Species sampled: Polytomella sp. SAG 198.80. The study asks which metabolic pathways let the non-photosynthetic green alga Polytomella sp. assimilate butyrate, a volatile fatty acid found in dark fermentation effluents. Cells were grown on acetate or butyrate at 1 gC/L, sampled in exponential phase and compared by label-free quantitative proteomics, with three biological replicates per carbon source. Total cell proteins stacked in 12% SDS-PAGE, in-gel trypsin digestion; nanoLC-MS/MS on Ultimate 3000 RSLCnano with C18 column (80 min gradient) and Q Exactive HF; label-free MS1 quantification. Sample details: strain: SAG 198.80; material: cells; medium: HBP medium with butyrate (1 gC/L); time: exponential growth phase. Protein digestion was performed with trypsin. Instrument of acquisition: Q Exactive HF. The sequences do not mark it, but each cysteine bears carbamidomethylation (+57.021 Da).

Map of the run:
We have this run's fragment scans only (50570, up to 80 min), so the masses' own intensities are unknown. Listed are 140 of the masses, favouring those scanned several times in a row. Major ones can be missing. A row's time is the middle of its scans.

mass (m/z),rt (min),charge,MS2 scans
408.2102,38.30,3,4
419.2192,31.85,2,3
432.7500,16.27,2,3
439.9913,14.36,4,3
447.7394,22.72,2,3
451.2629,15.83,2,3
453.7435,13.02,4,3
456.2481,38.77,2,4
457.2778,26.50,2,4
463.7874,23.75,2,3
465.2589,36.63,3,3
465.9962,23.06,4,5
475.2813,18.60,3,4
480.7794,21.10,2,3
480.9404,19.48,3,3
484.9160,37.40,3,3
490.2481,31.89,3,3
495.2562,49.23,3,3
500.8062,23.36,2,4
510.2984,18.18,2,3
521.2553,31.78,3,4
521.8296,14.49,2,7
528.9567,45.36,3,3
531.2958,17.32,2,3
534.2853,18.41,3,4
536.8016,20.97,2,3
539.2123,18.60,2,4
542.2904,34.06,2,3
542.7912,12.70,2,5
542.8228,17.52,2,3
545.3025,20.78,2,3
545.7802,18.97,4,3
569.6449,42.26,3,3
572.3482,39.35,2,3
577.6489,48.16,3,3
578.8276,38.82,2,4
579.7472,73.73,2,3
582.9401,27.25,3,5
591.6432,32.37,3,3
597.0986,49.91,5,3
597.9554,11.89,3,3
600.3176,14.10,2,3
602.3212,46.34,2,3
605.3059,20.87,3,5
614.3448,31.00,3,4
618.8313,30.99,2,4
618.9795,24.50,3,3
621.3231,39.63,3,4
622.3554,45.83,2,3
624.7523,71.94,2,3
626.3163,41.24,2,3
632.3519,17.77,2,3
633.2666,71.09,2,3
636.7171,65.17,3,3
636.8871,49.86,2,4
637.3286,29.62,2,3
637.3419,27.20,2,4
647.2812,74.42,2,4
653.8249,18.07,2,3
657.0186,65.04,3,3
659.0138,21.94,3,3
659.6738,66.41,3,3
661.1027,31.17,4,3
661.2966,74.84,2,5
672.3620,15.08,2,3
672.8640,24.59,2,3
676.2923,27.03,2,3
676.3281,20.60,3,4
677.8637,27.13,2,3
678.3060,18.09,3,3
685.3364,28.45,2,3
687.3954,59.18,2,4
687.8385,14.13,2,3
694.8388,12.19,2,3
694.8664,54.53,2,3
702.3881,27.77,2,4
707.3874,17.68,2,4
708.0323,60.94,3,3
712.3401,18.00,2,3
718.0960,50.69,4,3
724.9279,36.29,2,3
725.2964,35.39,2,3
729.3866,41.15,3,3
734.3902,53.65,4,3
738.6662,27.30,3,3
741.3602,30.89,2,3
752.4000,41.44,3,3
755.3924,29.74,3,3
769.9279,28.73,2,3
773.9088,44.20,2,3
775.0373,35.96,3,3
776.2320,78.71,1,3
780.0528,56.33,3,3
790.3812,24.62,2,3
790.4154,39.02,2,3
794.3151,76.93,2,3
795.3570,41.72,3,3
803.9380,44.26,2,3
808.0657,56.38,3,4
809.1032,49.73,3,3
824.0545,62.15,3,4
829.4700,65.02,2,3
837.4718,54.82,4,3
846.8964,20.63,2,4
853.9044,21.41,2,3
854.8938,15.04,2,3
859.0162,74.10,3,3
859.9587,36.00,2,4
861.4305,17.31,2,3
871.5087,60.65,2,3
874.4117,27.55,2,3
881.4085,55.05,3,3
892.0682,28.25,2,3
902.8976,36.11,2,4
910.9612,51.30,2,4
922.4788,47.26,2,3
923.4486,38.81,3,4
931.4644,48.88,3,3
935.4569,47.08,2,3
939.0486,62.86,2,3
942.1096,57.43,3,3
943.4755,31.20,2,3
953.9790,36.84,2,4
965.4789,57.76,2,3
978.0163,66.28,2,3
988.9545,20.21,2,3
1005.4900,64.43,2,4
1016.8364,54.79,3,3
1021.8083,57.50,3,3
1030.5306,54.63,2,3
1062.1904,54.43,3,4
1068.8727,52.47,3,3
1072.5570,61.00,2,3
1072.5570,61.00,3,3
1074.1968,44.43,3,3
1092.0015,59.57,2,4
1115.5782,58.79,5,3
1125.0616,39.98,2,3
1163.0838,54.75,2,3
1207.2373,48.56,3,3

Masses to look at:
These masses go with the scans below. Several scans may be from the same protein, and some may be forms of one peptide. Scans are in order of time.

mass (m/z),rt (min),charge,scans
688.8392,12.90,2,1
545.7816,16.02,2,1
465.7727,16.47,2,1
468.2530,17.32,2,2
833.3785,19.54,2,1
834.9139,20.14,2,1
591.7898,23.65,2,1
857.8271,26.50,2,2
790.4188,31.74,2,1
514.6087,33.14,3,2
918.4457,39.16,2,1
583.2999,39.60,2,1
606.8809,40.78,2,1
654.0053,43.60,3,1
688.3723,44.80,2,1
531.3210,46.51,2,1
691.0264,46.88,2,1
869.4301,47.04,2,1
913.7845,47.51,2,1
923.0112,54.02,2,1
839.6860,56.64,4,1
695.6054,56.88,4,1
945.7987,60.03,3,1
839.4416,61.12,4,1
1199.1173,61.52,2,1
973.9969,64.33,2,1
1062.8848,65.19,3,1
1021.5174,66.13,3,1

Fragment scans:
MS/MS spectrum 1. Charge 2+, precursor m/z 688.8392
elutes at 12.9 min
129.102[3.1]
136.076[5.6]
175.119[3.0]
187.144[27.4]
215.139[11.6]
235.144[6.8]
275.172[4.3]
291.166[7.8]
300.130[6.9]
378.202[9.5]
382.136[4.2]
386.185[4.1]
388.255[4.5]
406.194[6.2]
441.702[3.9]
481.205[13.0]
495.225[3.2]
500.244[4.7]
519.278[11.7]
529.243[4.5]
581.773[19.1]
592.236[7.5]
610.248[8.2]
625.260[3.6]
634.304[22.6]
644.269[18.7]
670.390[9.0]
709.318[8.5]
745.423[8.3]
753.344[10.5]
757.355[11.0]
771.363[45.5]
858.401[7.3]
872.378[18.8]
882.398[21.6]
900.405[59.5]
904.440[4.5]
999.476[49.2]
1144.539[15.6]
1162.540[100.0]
Top candidate: unknown

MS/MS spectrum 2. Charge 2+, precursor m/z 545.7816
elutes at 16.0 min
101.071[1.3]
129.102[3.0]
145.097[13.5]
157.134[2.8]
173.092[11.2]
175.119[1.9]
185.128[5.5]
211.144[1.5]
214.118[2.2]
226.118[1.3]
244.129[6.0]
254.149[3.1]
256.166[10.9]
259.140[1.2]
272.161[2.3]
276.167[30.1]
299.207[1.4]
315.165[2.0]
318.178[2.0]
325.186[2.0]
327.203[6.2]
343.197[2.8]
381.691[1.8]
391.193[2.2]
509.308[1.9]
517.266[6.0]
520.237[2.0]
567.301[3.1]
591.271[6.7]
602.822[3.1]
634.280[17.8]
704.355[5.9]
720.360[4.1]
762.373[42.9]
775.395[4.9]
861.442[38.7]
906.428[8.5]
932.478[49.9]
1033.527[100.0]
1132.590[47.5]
Top candidate: LAMAISADGNK [0.90]
From: methionine--tRNA ligase (PPAR00522_LOCUS8870, A0A7S0UYL9, Polytomella parva)
Peak assignments:
- 129.102: y_1-H2O
- 157.134: a_2
- 185.128: b_2
- 244.129: y_2-NH3
- 318.178: y_3
- 591.271: y_6
- 704.355: y_7
- 775.395: y_8
- 906.428: y_9

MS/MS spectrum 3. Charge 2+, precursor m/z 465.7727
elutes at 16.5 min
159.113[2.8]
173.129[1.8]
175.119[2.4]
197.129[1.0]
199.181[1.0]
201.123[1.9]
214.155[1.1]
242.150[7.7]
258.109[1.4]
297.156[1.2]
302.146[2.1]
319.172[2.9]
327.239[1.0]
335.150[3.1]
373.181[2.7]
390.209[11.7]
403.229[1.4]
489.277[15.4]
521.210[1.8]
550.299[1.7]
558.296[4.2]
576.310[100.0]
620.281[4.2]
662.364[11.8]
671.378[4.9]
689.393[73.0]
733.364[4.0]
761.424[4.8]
Top candidate: AGIISVAGSR [0.99]
From: Probable acetate kinase (PPAR00522_LOCUS19293, A0A7S0VF08, Polytomella parva)
Peak assignments:
- 173.129: internal IS-CO
- 175.119: y_1
- 201.123: internal IS
- 214.155: a_3
- 242.150: b_3
- 302.146: y_3-NH3
- 319.172: y_3
- 373.181: y_4-NH3
- 390.209: y_4
- 489.277: y_5
- 558.296: y_6-H2O
- 576.310: y_6
- 671.378: y_7-H2O
- 689.393: y_7

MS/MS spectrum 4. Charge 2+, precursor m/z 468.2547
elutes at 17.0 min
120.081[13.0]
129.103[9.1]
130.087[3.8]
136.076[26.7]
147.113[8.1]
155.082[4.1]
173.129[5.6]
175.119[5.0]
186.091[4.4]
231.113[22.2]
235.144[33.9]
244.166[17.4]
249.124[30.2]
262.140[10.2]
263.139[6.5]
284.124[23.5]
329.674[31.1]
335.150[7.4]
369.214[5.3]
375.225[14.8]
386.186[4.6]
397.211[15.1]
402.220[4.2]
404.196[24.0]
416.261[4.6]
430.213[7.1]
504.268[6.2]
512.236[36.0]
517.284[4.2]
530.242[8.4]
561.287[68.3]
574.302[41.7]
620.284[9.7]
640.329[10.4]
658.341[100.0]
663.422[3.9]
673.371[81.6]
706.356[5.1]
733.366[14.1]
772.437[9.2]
Top candidate: YVVGICPK [0.99]
From: methionine--tRNA ligase (PPAR00522_LOCUS8870, A0A7S0UYL9, Polytomella parva)
Peak assignments:
- 129.103: y_1-H2O
- 130.087: y_1-NH3
- 136.076: imm Y
- 147.113: y_1
- 235.144: a_2
- 244.166: y_2
- 263.139: b_2
- 386.186: y_3-H2O
- 404.196: y_3
- 430.213: internal VGIC
- 517.284: y_4
- 574.302: y_5
- 673.371: y_6
- 772.437: y_7

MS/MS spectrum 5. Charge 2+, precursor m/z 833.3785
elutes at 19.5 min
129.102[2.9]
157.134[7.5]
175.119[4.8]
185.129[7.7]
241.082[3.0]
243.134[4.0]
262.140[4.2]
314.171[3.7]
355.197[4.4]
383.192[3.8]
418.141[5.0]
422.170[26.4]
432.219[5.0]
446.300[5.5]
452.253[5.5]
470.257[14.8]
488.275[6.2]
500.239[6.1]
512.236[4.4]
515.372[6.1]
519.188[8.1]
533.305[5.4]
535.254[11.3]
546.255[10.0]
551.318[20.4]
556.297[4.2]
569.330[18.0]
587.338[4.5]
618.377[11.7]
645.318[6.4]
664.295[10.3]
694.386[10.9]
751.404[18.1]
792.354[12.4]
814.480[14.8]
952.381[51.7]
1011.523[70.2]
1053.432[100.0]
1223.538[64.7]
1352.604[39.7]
Top candidate: ALEEGLTCQEICDK [0.99]
From: methionine--tRNA ligase (PPAR00522_LOCUS8870, A0A7S0UYL9, Polytomella parva)
Peak assignments:
- 129.102: y_1-H2O
- 157.134: a_2
- 185.129: b_2
- 243.134: internal LE
- 262.140: y_2
- 314.171: b_3
- 418.141: internal CQE
- 422.170: y_3
- 500.239: b_5
- 519.188: internal TCQE
- 535.254: y_4
- 664.295: y_5
- 792.354: y_6
- 952.381: y_7
- 1053.432: y_8
- 1223.538: y_10

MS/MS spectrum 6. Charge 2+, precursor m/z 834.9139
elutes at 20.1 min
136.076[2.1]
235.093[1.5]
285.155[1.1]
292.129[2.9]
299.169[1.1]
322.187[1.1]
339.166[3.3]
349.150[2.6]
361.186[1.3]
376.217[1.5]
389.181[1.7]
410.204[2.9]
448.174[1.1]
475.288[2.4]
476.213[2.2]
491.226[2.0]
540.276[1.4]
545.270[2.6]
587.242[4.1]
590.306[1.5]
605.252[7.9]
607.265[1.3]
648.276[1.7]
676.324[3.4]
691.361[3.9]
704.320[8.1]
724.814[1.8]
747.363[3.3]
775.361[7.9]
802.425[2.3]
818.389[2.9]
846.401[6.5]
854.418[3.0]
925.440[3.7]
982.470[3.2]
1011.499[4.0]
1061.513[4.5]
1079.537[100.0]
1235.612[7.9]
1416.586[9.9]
Top candidate: AAYQGVPGAYSEVAASK [0.99]
From: Prephenate dehydratase domain-containing protein (PPAR00522_LOCUS5723, A0A7S0UU47, Polytomella parva)
Peak assignments:
- 136.076: imm Y
- 285.155: internal QGV
- 292.129: internal YQ
- 349.150: internal YQG
- 376.217: y_4
- 389.181: internal PGAY
- 475.288: y_5
- 476.213: internal PGAYS
- 491.226: b_5
- 540.276: y_11(2+)
- 605.252: internal PGAYSE
- 691.361: y_7
- 854.418: y_8
- 982.470: y_10
- 1061.513: y_11-H2O
- 1079.537: y_11
- 1235.612: y_13

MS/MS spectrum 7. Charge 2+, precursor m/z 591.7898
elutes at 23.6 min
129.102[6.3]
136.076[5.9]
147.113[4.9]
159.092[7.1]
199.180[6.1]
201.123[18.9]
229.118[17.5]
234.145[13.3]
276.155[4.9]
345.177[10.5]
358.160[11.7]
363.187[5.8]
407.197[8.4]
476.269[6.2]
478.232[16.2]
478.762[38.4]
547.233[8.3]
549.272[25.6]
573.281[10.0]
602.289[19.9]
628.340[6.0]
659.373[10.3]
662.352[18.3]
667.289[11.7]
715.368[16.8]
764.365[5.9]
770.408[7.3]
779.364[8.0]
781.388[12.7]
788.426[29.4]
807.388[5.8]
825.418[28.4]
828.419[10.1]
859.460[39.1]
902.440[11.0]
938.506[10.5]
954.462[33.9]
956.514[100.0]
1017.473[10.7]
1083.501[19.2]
Top candidate: VEEYLAAMEK [0.99]
From: methionine--tRNA ligase (PPAR00522_LOCUS8870, A0A7S0UYL9, Polytomella parva)
Peak assignments:
- 129.102: y_1-H2O
- 136.076: imm Y
- 147.113: y_1
- 201.123: a_2
- 229.118: b_2
- 276.155: y_2
- 358.160: b_3
- 407.197: y_3
- 478.232: y_4
- 549.272: y_5
- 662.352: y_6
- 825.418: y_7
- 954.462: y_8
- 1083.501: y_9

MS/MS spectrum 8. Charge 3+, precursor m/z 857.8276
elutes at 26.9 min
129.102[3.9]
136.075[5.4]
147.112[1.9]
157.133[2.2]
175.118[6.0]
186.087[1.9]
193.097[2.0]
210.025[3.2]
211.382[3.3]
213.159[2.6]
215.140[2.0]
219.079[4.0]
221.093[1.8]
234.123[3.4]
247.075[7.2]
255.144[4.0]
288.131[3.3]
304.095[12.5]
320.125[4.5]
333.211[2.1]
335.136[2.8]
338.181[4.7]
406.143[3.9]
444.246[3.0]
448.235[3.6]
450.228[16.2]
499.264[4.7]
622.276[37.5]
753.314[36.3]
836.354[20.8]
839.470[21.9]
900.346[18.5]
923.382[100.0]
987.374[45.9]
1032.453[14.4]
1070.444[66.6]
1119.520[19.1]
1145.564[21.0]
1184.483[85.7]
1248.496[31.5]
Top candidate: no peptide assigned
Part of the spectrum fits: DMGYNFSM[+15.9949]MGDSTSR, 2+, precursor 857.83. Ions: y_1 175.118, b_2 247.075, b_3 304.095, y_4 450.228, y_6 622.276, y_7 753.314, y_11 1248.496

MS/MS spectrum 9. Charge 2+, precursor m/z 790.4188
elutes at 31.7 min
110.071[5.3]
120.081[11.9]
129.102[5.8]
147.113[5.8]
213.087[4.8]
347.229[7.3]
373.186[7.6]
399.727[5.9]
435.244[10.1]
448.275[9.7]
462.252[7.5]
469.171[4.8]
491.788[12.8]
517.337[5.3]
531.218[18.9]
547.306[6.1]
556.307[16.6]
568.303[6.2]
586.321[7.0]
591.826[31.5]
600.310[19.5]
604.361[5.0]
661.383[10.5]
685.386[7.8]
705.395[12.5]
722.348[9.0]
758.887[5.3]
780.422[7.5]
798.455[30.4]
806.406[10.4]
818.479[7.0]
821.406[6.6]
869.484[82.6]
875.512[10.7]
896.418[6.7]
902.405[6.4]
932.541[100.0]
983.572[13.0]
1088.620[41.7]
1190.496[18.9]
Top candidate: ETFNGVGGLTSAVVTK [0.90]
From: Uncharacterized protein (PPAR00522_LOCUS20452, A0A7S0VLB8, Polytomella parva)
Peak assignments:
- 120.081: imm F
- 129.102: y_1-H2O
- 147.113: y_1
- 213.087: b_2-H2O
- 347.229: y_3
- 517.337: y_5
- 531.218: b_5-H2O
- 604.361: y_6
- 875.512: y_9
- 932.541: y_10
- 1088.620: y_12

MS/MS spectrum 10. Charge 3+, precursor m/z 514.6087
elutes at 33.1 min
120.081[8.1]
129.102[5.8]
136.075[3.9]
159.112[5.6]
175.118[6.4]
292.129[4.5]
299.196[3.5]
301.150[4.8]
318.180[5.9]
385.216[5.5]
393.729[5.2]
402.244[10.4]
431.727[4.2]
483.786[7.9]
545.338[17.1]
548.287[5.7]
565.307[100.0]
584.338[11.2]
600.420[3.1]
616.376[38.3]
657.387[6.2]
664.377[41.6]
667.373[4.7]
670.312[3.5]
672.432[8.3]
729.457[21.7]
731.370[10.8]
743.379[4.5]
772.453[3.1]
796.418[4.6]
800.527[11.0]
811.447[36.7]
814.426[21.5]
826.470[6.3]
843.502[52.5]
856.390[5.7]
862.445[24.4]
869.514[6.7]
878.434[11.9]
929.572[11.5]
Top candidate: GKLGLDM[+15.9949]FVYQVR [0.99]
From: Probable acetate kinase (PPAR00522_LOCUS19293, A0A7S0VF08, Polytomella parva)
Peak assignments:
- 120.081: imm F
- 136.075: imm Y
- 175.118: y_1
- 292.129: internal YQ
- 385.216: y_3-NH3
- 402.244: y_3
- 548.287: y_4-NH3
- 565.307: y_4
- 584.338: b_6
- 664.377: y_5
- 667.373: b_7-CH4SO
- 731.370: b_7
- 811.447: y_6
- 878.434: b_8

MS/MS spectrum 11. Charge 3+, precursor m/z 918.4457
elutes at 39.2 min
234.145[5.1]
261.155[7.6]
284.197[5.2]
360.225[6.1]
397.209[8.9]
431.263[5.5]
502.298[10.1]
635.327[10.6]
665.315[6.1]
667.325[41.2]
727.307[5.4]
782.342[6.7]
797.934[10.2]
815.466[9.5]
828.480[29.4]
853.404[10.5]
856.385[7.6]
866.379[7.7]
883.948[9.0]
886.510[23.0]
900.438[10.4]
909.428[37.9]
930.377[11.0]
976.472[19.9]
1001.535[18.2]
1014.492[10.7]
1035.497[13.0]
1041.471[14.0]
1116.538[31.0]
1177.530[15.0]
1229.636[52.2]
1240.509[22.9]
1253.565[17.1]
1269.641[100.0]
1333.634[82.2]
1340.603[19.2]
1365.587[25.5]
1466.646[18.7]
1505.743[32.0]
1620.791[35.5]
Top candidate: GLIADGM[+15.9949]QNAFNFELDDAANKAAVGGK [0.90]
From: Probable acetate kinase (PPAR00522_LOCUS19293, A0A7S0VF08, Polytomella parva)
Peak assignments:
- 261.155: y_3
- 284.197: b_3
- 360.225: y_4
- 431.263: y_5
- 502.298: y_6
- 815.466: y_9
- 883.948: y_17(2+)
- 886.510: y_10
- 976.472: y_19(2+)
- 1001.535: y_11
- 1229.636: y_13
- 1505.743: y_15

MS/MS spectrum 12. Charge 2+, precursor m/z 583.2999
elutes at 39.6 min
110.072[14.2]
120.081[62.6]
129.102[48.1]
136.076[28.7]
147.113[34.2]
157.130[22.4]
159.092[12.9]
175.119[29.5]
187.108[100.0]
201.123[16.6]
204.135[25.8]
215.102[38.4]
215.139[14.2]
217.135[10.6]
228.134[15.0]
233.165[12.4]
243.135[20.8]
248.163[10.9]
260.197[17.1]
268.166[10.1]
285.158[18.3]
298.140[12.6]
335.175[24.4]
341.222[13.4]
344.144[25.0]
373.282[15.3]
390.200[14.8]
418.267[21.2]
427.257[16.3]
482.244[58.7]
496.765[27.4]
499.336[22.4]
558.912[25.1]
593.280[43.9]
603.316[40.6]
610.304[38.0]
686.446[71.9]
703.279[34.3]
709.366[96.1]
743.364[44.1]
Top candidate: DVELVQFMGK [0.99]
From: methionine--tRNA ligase (PPAR00522_LOCUS8870, A0A7S0UYL9, Polytomella parva)
Peak assignments:
- 120.081: imm F
- 129.102: y_1-H2O
- 147.113: y_1
- 187.108: a_2
- 204.135: y_2
- 215.102: b_2
- 215.139: internal EL-CO
- 228.134: internal VQ
- 243.135: internal EL
- 335.175: y_3
- 344.144: b_3
- 482.244: y_4
- 593.280: y_5-NH3
- 610.304: y_5
- 709.366: y_6

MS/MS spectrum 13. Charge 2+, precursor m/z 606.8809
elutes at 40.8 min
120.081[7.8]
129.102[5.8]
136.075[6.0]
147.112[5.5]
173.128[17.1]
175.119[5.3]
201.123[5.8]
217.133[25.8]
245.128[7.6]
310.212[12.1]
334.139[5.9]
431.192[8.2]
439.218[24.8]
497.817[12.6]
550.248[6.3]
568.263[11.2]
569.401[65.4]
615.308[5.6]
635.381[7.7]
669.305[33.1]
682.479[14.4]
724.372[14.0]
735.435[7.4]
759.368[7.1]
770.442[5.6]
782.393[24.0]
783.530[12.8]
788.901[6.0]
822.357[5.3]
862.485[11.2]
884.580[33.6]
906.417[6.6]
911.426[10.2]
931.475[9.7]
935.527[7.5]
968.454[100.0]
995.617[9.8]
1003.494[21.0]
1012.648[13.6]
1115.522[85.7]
Top candidate: SLQTTLPLVLK [0.99]
From: Nucleoside phosphorylase domain-containing protein (PPAR00522_LOCUS1252, A0A7S0Y7R1, Polytomella parva)
Peak assignments:
- 129.102: y_1-H2O
- 147.112: y_1
- 173.128: a_2
- 201.123: b_2
- 310.212: internal PLV
- 497.817: y_9-H2O(2+)
- 569.401: y_5
- 682.479: y_6
- 783.530: y_7
- 884.580: y_8
- 995.617: y_9-NH3

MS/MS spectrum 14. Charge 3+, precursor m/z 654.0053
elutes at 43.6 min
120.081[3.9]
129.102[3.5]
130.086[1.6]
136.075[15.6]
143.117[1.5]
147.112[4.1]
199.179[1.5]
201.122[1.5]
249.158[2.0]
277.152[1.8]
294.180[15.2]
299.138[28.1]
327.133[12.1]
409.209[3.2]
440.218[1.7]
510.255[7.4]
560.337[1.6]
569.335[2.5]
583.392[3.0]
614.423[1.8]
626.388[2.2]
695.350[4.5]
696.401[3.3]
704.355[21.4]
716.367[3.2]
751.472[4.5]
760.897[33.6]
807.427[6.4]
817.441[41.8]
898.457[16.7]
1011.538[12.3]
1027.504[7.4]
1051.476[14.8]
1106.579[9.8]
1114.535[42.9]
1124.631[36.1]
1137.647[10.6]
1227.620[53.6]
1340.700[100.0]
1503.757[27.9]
Top candidate: YYLLSIRPELSDTDFK [0.99]
From: methionine--tRNA ligase (PPAR00522_LOCUS8870, A0A7S0UYL9, Polytomella parva)
Peak assignments:
- 120.081: imm F
- 129.102: y_1-H2O
- 130.086: y_1-NH3
- 136.075: imm Y
- 147.112: y_1
- 201.122: internal LS
- 277.152: y_2-NH3
- 294.180: y_2
- 299.138: a_2
- 327.133: b_2
- 409.209: y_3
- 440.218: b_3
- 510.255: y_4
- 695.350: y_12-H2O(2+)
- 704.355: y_12(2+)
- 760.897: y_13(2+)
- 817.441: y_14(2+)
- 1503.757: y_13-NH3

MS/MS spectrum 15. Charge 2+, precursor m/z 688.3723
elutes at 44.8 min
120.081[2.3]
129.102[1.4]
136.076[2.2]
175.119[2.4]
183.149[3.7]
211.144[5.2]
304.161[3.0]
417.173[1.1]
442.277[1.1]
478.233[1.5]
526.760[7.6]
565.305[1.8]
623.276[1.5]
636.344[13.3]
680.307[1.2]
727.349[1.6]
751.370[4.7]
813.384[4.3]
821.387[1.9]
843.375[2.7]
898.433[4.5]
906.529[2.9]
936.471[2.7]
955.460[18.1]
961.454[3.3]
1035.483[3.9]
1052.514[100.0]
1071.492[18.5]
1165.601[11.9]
Top candidate: IPIPGFDAYGIGR [0.99]
From: Nucleoside phosphorylase domain-containing protein (PPAR00522_LOCUS1252, A0A7S0Y7R1, Polytomella parva)
Peak assignments:
- 120.081: imm F
- 136.076: imm Y
- 175.119: y_1
- 183.149: a_2
- 211.144: b_2
- 417.173: internal PGFD
- 478.233: y_9(2+)
- 526.760: y_10(2+)
- 565.305: y_5
- 636.344: y_6
- 751.370: y_7
- 898.433: y_8
- 955.460: y_9
- 1035.483: y_10-NH3
- 1052.514: y_10
- 1165.601: y_11

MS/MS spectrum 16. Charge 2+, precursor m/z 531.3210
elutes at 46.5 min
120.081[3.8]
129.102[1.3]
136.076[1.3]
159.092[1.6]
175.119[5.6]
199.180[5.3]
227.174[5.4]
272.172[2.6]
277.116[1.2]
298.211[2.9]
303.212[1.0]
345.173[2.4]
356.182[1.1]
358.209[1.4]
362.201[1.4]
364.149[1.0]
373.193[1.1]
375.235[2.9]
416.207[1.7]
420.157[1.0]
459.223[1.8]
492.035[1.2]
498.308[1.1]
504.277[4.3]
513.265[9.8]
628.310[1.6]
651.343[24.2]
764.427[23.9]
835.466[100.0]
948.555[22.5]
Top candidate: ILALFESIR [0.99]
From: Peroxisomal membrane protein PEX16 (PPAR00522_LOCUS1541, A0A7S0YA19, Polytomella parva)
Peak assignments:
- 120.081: imm F
- 175.119: y_1
- 199.180: a_2
- 227.174: b_2
- 277.116: internal FE
- 298.211: b_3
- 358.209: y_3-NH3
- 364.149: internal FES
- 375.235: y_3
- 504.277: y_4
- 651.343: y_5
- 764.427: y_6
- 835.466: y_7
- 948.555: y_8

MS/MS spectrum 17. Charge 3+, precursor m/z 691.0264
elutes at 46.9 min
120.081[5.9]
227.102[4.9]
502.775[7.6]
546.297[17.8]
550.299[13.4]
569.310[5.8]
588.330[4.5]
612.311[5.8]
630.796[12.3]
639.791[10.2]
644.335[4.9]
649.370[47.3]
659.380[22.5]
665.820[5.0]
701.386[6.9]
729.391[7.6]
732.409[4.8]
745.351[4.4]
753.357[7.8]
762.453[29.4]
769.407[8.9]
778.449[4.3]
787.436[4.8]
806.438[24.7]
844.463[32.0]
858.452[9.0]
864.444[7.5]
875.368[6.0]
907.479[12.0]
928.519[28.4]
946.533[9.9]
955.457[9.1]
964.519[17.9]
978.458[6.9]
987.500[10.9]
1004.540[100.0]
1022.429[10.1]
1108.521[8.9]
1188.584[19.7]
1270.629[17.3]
Top candidate: SNPIVQMISEQGQLTAAGAR [0.90]
From: Prephenate dehydratase domain-containing protein (PPAR00522_LOCUS5723, A0A7S0UU47, Polytomella parva)
Peak assignments:
- 546.297: y_6
- 659.380: y_7
- 753.357: b_7-NH3
- 787.436: y_8
- 844.463: y_9
- 1188.584: y_12

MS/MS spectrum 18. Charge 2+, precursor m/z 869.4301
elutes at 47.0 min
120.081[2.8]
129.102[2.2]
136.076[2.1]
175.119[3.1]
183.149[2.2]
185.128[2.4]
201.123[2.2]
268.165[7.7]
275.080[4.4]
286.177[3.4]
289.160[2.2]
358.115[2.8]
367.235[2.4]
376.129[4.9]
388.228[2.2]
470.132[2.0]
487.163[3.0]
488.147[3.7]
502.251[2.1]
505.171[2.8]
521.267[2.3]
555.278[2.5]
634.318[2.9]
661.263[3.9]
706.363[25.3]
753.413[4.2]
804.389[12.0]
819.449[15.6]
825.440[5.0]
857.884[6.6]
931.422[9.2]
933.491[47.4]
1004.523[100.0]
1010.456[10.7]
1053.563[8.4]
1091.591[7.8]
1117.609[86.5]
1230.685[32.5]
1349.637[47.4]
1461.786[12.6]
Top candidate: CNTELLANLGNFVNR selected as M+3 [0.90]
From: methionine--tRNA ligase (PPAR00522_LOCUS8870, A0A7S0UYL9, Polytomella parva)
Peak assignments:
- 120.081: imm F
- 175.119: y_1
- 185.128: internal LA
- 275.080: b_2
- 289.160: y_2
- 358.115: b_3-H2O
- 376.129: b_3
- 388.228: y_3
- 487.163: b_4-H2O
- 488.147: b_4-NH3
- 505.171: b_4
- 706.363: y_6
- 819.449: y_7
- 933.491: y_8
- 1004.523: y_9
- 1117.609: y_10
- 1230.685: y_11

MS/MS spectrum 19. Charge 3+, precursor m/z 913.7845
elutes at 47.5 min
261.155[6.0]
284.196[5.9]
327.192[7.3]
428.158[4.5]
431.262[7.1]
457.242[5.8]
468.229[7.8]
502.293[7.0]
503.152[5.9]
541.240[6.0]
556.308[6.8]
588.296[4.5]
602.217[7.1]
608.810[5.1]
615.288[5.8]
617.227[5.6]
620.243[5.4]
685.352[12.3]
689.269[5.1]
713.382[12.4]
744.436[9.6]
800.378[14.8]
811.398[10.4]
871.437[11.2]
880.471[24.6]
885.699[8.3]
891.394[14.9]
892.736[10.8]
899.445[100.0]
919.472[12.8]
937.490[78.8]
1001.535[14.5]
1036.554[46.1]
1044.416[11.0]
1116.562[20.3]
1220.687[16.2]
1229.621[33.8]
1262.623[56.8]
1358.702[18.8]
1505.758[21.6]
Top candidate: GLIADGMQNAFNFELDDAANKAAVGGK selected as M+2 [0.85]
From: Probable acetate kinase (PPAR00522_LOCUS19293, A0A7S0VF08, Polytomella parva)
Peak assignments:
- 261.155: y_3
- 284.196: b_3
- 431.262: y_5
- 502.293: y_6
- 744.436: y_8
- 1001.535: y_11
- 1116.562: y_12
- 1358.702: y_14
- 1505.758: y_15

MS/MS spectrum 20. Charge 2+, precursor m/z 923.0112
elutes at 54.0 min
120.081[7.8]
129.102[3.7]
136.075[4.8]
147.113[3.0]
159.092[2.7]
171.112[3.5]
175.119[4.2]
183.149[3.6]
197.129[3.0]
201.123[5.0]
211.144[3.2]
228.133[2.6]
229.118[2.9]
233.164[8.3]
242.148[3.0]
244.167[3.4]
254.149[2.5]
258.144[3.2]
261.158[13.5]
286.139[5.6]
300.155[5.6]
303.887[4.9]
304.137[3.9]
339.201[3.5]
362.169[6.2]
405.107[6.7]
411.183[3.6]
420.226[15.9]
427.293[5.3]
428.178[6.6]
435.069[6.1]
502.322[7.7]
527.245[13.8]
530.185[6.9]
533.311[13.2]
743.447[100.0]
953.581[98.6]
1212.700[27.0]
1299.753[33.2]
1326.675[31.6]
Top candidate: LFVDASGTTPLPLICIK [0.99]
From: Nucleoside phosphorylase domain-containing protein (PPAR00522_LOCUS1252, A0A7S0Y7R1, Polytomella parva)
Peak assignments:
- 120.081: imm F
- 129.102: y_1-H2O
- 147.113: y_1
- 183.149: internal PL-CO
- 211.144: internal PL
- 233.164: a_2
- 261.158: b_2
- 286.139: internal VDA
- 300.155: internal TTP
- 362.169: internal FVD
- 420.226: y_3
- 533.311: y_4
- 743.447: y_6
- 953.581: y_8
- 1212.700: y_11

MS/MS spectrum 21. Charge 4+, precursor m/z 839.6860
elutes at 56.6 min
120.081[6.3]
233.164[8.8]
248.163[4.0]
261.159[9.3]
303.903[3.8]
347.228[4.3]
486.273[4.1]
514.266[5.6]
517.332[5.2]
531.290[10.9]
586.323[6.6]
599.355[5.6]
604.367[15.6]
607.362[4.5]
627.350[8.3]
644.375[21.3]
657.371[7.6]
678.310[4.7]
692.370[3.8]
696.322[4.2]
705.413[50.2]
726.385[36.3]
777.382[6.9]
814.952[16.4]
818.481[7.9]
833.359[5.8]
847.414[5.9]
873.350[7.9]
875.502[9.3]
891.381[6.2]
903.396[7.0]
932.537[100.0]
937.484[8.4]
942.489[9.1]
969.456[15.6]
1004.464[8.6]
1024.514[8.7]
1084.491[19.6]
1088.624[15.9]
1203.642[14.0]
Compared with scan 9, the neutral mass is about 1775.89 Da heavier. Shared peaks include scan 9's y_3, y_5, y_6, y_9, y_10 and y_12.
Top candidate: IFVGNLPFATTDEELKETFN[+0.9840]GVGGLTSAVVTK [0.85]
From: Uncharacterized protein (PPAR00522_LOCUS20452, A0A7S0VLB8, Polytomella parva)
Peak assignments:
- 120.081: imm F
- 233.164: a_2
- 248.163: y_2
- 261.159: b_2
- 347.228: y_3
- 514.266: b_5-NH3
- 517.332: y_5
- 531.290: b_5
- 604.367: y_6
- 627.350: b_6-NH3
- 644.375: b_6
- 705.413: y_7
- 726.385: y_15(2+)
- 875.502: y_9
- 932.537: y_10
- 942.489: y_27(3+)
- 1088.624: y_12
- 1203.642: y_13

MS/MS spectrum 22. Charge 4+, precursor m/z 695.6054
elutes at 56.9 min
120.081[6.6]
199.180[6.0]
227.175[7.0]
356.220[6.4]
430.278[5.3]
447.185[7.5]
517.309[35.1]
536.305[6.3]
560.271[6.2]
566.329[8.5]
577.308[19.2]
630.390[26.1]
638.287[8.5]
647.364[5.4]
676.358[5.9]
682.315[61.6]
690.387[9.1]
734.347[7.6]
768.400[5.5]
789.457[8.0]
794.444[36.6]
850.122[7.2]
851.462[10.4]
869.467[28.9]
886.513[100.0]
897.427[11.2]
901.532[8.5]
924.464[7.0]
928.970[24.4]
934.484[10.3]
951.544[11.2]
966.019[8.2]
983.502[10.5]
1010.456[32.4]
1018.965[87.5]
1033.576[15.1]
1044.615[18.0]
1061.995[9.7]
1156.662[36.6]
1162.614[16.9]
Top candidate: RPSPEDLQSFEAEHGLQDILSAIAR [0.90]
From: Peroxisomal membrane protein PEX16 (PPAR00522_LOCUS1541, A0A7S0YA19, Polytomella parva)
Peak assignments:
- 120.081: imm F
- 430.278: y_4
- 517.309: y_5
- 630.390: y_6
- 647.364: y_12(2+)
- 682.315: b_6
- 897.427: b_16(2+)
- 928.970: y_17(2+)
- 1010.456: b_18-NH3(2+)
- 1018.965: b_18(2+)
- 1156.662: y_11
Looks chimeric with: LLEFPVIPSFAR, 2+, precursor 694.90. Ions: b_2 227.175, y_5 577.308, y_6 690.387, y_7 789.457, y_8 886.513, y_9 1033.576, y_10 1162.614

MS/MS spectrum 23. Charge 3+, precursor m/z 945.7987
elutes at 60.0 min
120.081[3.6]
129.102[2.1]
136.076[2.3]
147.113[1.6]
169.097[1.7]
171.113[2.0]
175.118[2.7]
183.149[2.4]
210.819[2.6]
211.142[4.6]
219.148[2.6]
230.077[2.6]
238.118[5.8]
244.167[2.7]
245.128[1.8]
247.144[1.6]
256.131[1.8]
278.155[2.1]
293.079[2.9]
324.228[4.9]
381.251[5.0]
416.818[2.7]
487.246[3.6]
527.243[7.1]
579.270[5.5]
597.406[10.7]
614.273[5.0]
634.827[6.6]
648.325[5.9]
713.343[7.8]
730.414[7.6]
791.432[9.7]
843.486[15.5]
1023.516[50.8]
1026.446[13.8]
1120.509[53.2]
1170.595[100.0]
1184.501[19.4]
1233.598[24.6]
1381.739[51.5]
Top candidate: DNVPFHTVIFPASLIGTGEQWTM[+15.9949]MK [0.75] or DNVPFHTVIFPASLIGTGEQWTMM[+15.9949]K [0.10]
Too few site-determining ions to place the modification firmly.
From: methionine--tRNA ligase (PPAR00522_LOCUS8870, A0A7S0UYL9, Polytomella parva)
Peak assignments for the leading candidate:
- 120.081: imm F
- 129.102: y_1-H2O
- 147.113: y_1
- 169.097: internal PA
- 171.113: internal IG
- 230.077: b_2
- 238.118: internal PAS-H2O
- 245.128: internal PF
- 256.131: internal PAS
- 278.155: y_2
- 1023.516: b_9
- 1026.446: y_8
- 1120.509: y_10-CH4SO
- 1170.595: b_10
- 1184.501: y_10
- 1233.598: y_11-CH4SO

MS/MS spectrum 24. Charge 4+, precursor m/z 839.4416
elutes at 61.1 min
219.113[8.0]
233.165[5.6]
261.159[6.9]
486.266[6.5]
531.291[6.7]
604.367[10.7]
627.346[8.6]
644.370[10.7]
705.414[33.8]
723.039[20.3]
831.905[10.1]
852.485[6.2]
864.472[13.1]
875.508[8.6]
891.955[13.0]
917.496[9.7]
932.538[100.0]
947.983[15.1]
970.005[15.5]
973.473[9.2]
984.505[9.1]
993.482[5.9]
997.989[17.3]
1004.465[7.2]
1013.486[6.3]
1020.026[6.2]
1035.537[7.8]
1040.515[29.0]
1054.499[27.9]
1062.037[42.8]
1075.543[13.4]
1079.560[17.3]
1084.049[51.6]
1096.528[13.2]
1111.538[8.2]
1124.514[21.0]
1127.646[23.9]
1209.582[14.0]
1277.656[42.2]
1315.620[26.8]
Relative to scan 21, the neutral mass is about 0.98 Da lighter. Recurring here: that scan's b_2, b_5, b_6, y_6, y_7, y_9 and y_10.
Top candidate: IFVGNLPFATTDEELKETFNGVGGLTSAVVTK [0.60]
From: Uncharacterized protein (PPAR00522_LOCUS20452, A0A7S0VLB8, Polytomella parva), if the peptide is right
Peak assignments:
- 233.165: a_2
- 261.159: b_2
- 531.291: b_5
- 604.367: y_6
- 627.346: b_6-NH3
- 644.370: b_6
- 705.414: y_7
- 875.508: y_9
- 932.538: y_10

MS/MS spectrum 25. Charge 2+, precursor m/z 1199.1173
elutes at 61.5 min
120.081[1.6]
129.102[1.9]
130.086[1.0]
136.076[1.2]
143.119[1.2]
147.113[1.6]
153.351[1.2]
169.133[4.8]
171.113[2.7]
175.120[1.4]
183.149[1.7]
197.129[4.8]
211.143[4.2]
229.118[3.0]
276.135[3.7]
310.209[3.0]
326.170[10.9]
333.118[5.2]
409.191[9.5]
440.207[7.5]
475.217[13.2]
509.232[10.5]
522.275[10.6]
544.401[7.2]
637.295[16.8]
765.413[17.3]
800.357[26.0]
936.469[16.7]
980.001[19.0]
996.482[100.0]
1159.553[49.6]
Top candidate: AVLPVENSLGGSIYPVYDLMMK selected as M+1 [0.90]
From: Prephenate dehydratase domain-containing protein (PPAR00522_LOCUS5723, A0A7S0UU47, Polytomella parva)
Peak assignments:
- 129.102: y_1-H2O
- 130.086: y_1-NH3
- 136.076: imm Y
- 143.119: a_2
- 147.113: y_1
- 169.133: internal PV-CO
- 171.113: b_2
- 183.149: internal LP-CO
- 197.129: internal PV
- 211.143: internal LP
- 229.118: internal VE
- 310.209: internal VLP
- 326.170: internal PVE
- 409.191: y_3
- 475.217: internal PVYD
- 522.275: y_4
- 637.295: y_5
- 800.357: y_6
- 996.482: y_8
- 1159.553: y_9

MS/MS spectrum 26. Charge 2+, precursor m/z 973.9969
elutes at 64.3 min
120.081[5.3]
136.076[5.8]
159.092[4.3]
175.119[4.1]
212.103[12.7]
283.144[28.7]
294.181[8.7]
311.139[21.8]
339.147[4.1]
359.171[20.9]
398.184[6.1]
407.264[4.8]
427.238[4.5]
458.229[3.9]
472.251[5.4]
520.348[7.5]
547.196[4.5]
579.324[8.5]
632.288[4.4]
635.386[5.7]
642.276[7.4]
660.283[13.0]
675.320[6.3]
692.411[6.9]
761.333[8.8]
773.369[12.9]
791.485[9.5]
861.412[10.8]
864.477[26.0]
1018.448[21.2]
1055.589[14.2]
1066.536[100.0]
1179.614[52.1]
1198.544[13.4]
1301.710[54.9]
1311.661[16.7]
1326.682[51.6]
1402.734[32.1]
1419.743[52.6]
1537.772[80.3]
Top candidate: FYVPNFISDSAADLIFK [0.99]
From: Uncharacterized protein (PPAR00522_LOCUS9162, A0A7S0UZ06, Polytomella parva)
Peak assignments:
- 120.081: imm F
- 136.076: imm Y
- 212.103: internal PN
- 283.144: a_2
- 294.181: y_2
- 311.139: b_2
- 359.171: internal PNF
- 407.264: y_3
- 472.251: internal PNFI
- 520.348: y_4
- 635.386: y_5
- 864.477: y_8
- 1066.536: y_10
- 1179.614: y_11
- 1326.682: y_12
- 1537.772: y_14

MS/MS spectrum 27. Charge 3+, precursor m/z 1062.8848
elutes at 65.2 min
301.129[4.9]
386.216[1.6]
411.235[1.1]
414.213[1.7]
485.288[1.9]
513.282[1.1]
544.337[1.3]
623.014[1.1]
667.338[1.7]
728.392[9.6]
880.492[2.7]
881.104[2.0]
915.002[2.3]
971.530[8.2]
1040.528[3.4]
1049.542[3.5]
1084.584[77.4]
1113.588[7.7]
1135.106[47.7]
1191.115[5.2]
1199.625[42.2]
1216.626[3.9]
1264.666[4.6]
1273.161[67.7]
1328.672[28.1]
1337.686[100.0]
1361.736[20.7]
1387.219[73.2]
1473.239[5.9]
Top candidate: GWGLVEFETPELAIQAITTLNETEVGGRR [0.90]
From: Uncharacterized protein (PPAR00522_LOCUS20452, A0A7S0VLB8, Polytomella parva)
Peak assignments:
- 301.129: b_3
- 386.216: a_4
- 414.213: b_4
- 485.288: a_5
- 513.282: b_5
- 544.337: y_5
- 915.002: y_17(2+)
- 971.530: y_18(2+)
- 1084.584: y_20(2+)
- 1135.106: y_21(2+)
- 1191.115: y_22-NH3(2+)
- 1199.625: y_22(2+)
- 1264.666: y_23-NH3(2+)
- 1273.161: y_23(2+)
- 1328.672: y_24-H2O(2+)
- 1337.686: y_24(2+)
- 1387.219: y_25(2+)

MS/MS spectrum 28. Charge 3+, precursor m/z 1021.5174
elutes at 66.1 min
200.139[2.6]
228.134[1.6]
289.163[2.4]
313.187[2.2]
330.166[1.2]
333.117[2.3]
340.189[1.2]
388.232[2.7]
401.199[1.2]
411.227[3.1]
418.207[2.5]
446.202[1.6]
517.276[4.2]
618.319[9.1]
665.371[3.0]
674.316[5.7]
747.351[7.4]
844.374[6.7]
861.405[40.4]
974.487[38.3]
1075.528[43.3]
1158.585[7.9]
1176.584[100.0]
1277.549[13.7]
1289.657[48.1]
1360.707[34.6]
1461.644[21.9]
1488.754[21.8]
Top candidate: GW[+31.9898]GLVEFETPELAIQAITTLNETEVGGR [0.85]
From: Uncharacterized protein (PPAR00522_LOCUS20452, A0A7S0VLB8, Polytomella parva)
Peak assignments:
- 200.139: internal LN-CO
- 228.134: internal LN
- 289.163: y_3
- 313.187: internal AIQ
- 330.166: internal TEV
- 333.117: b_3
- 388.232: y_4
- 418.207: a_4
- 446.202: b_4
- 517.276: y_5
- 618.319: y_6
- 674.316: b_6
- 747.351: y_7
- 844.374: y_8-NH3
- 861.405: y_8
- 974.487: y_9
- 1075.528: y_10
- 1158.585: y_11-H2O
- 1176.584: y_11
- 1277.549: b_11
- 1289.657: y_12
- 1360.707: y_13
- 1488.754: y_14

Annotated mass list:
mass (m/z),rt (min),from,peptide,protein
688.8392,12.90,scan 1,unlabelled,-
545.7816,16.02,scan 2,LAMAISADGNK,methionine--tRNA ligase (A0A7S0UYL9)
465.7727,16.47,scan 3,AGIISVAGSR,Probable acetate kinase (A0A7S0VF08)
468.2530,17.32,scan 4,YVVGICPK,methionine--tRNA ligase (A0A7S0UYL9)
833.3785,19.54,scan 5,ALEEGLTCQEICDK,methionine--tRNA ligase (A0A7S0UYL9)
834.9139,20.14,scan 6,AAYQGVPGAYSEVAASK,Prephenate dehydratase domain-containing protein (A0A7S0UU47)
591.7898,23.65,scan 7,VEEYLAAMEK,methionine--tRNA ligase (A0A7S0UYL9)
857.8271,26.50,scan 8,unlabelled,-
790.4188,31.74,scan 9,ETFNGVGGLTSAVVTK,Uncharacterized protein (A0A7S0VLB8)
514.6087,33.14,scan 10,GKLGLDM[+15.9949]FVYQVR,Probable acetate kinase (A0A7S0VF08)
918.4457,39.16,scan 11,GLIADGM[+15.9949]QNAFNFELDDAANKAAVGGK,Probable acetate kinase (A0A7S0VF08)
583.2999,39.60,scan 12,DVELVQFMGK,methionine--tRNA ligase (A0A7S0UYL9)
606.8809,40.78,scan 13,SLQTTLPLVLK,Nucleoside phosphorylase domain-containing protein (A0A7S0Y7R1)
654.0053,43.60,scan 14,YYLLSIRPELSDTDFK,methionine--tRNA ligase (A0A7S0UYL9)
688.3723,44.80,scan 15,IPIPGFDAYGIGR,Nucleoside phosphorylase domain-containing protein (A0A7S0Y7R1)
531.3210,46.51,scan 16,ILALFESIR,Peroxisomal membrane protein PEX16 (A0A7S0YA19)
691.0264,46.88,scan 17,SNPIVQMISEQGQLTAAGAR,Prephenate dehydratase domain-containing protein (A0A7S0UU47)
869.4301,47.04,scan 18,CNTELLANLGNFVNR selected as M+3,methionine--tRNA ligase (A0A7S0UYL9)
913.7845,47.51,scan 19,GLIADGMQNAFNFELDDAANKAAVGGK selected as M+2,Probable acetate kinase (A0A7S0VF08)
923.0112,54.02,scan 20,LFVDASGTTPLPLICIK,Nucleoside phosphorylase domain-containing protein (A0A7S0Y7R1)
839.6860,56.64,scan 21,IFVGNLPFATTDEELKETFN[+0.9840]GVGGLTSAVVTK,Uncharacterized protein (A0A7S0VLB8)
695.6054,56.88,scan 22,RPSPEDLQSFEAEHGLQDILSAIAR,Peroxisomal membrane protein PEX16 (A0A7S0YA19)
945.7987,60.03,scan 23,DNVPFHTVIFPASLIGTGEQWTM[+15.9949]MK (site uncertain),methionine--tRNA ligase (A0A7S0UYL9)
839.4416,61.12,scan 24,IFVGNLPFATTDEELKETFNGVGGLTSAVVTK (uncertain),"Uncharacterized protein (A0A7S0VLB8), if the peptide is right"
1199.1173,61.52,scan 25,AVLPVENSLGGSIYPVYDLMMK selected as M+1,Prephenate dehydratase domain-containing protein (A0A7S0UU47)
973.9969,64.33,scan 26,FYVPNFISDSAADLIFK,Uncharacterized protein (A0A7S0UZ06)
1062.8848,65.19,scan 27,GWGLVEFETPELAIQAITTLNETEVGGRR,Uncharacterized protein (A0A7S0VLB8)
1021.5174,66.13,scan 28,GW[+31.9898]GLVEFETPELAIQAITTLNETEVGGR,Uncharacterized protein (A0A7S0VLB8)

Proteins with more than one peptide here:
- Scans 2, 4, 5, 7, 12, 14, 18 and 23: 8 peptides of methionine--tRNA ligase (PPAR00522_LOCUS8870, A0A7S0UYL9, Polytomella parva). These scans cover residues 104-117, 182-189, 327-361, 401-416, 424-438, 473-482 and 491-501 of its 530 residues.
- Scans 3, 10, 11 and 19: 3 peptides of Probable acetate kinase (PPAR00522_LOCUS19293, A0A7S0VF08, Polytomella parva). These scans cover residues 307-319 and 351-387 of its 412 residues.
- Scans 6, 17 and 25: 3 peptides of Prephenate dehydratase domain-containing protein (PPAR00522_LOCUS5723, A0A7S0UU47, Polytomella parva). These scans cover residues 108-124, 152-173 and 335-354 of its 427 residues.
- Scans 9, 21, 27 and 28: 4 peptides of Uncharacterized protein (PPAR00522_LOCUS20452, A0A7S0VLB8, Polytomella parva). These scans cover residues 14-45 and 52-80 of its 205 residues. Scan 24 may belong here too.
- Scans 13, 15 and 20: 3 peptides of Nucleoside phosphorylase domain-containing protein (PPAR00522_LOCUS1252, A0A7S0Y7R1, Polytomella parva). These scans cover residues 125-137, 194-210 and 236-246 of its 256 residues.
- Scans 16 and 22: 2 peptides of Peroxisomal membrane protein PEX16 (PPAR00522_LOCUS1541, A0A7S0YA19, Polytomella parva). These scans cover residues 128-152 and 428-436 of its 473 residues.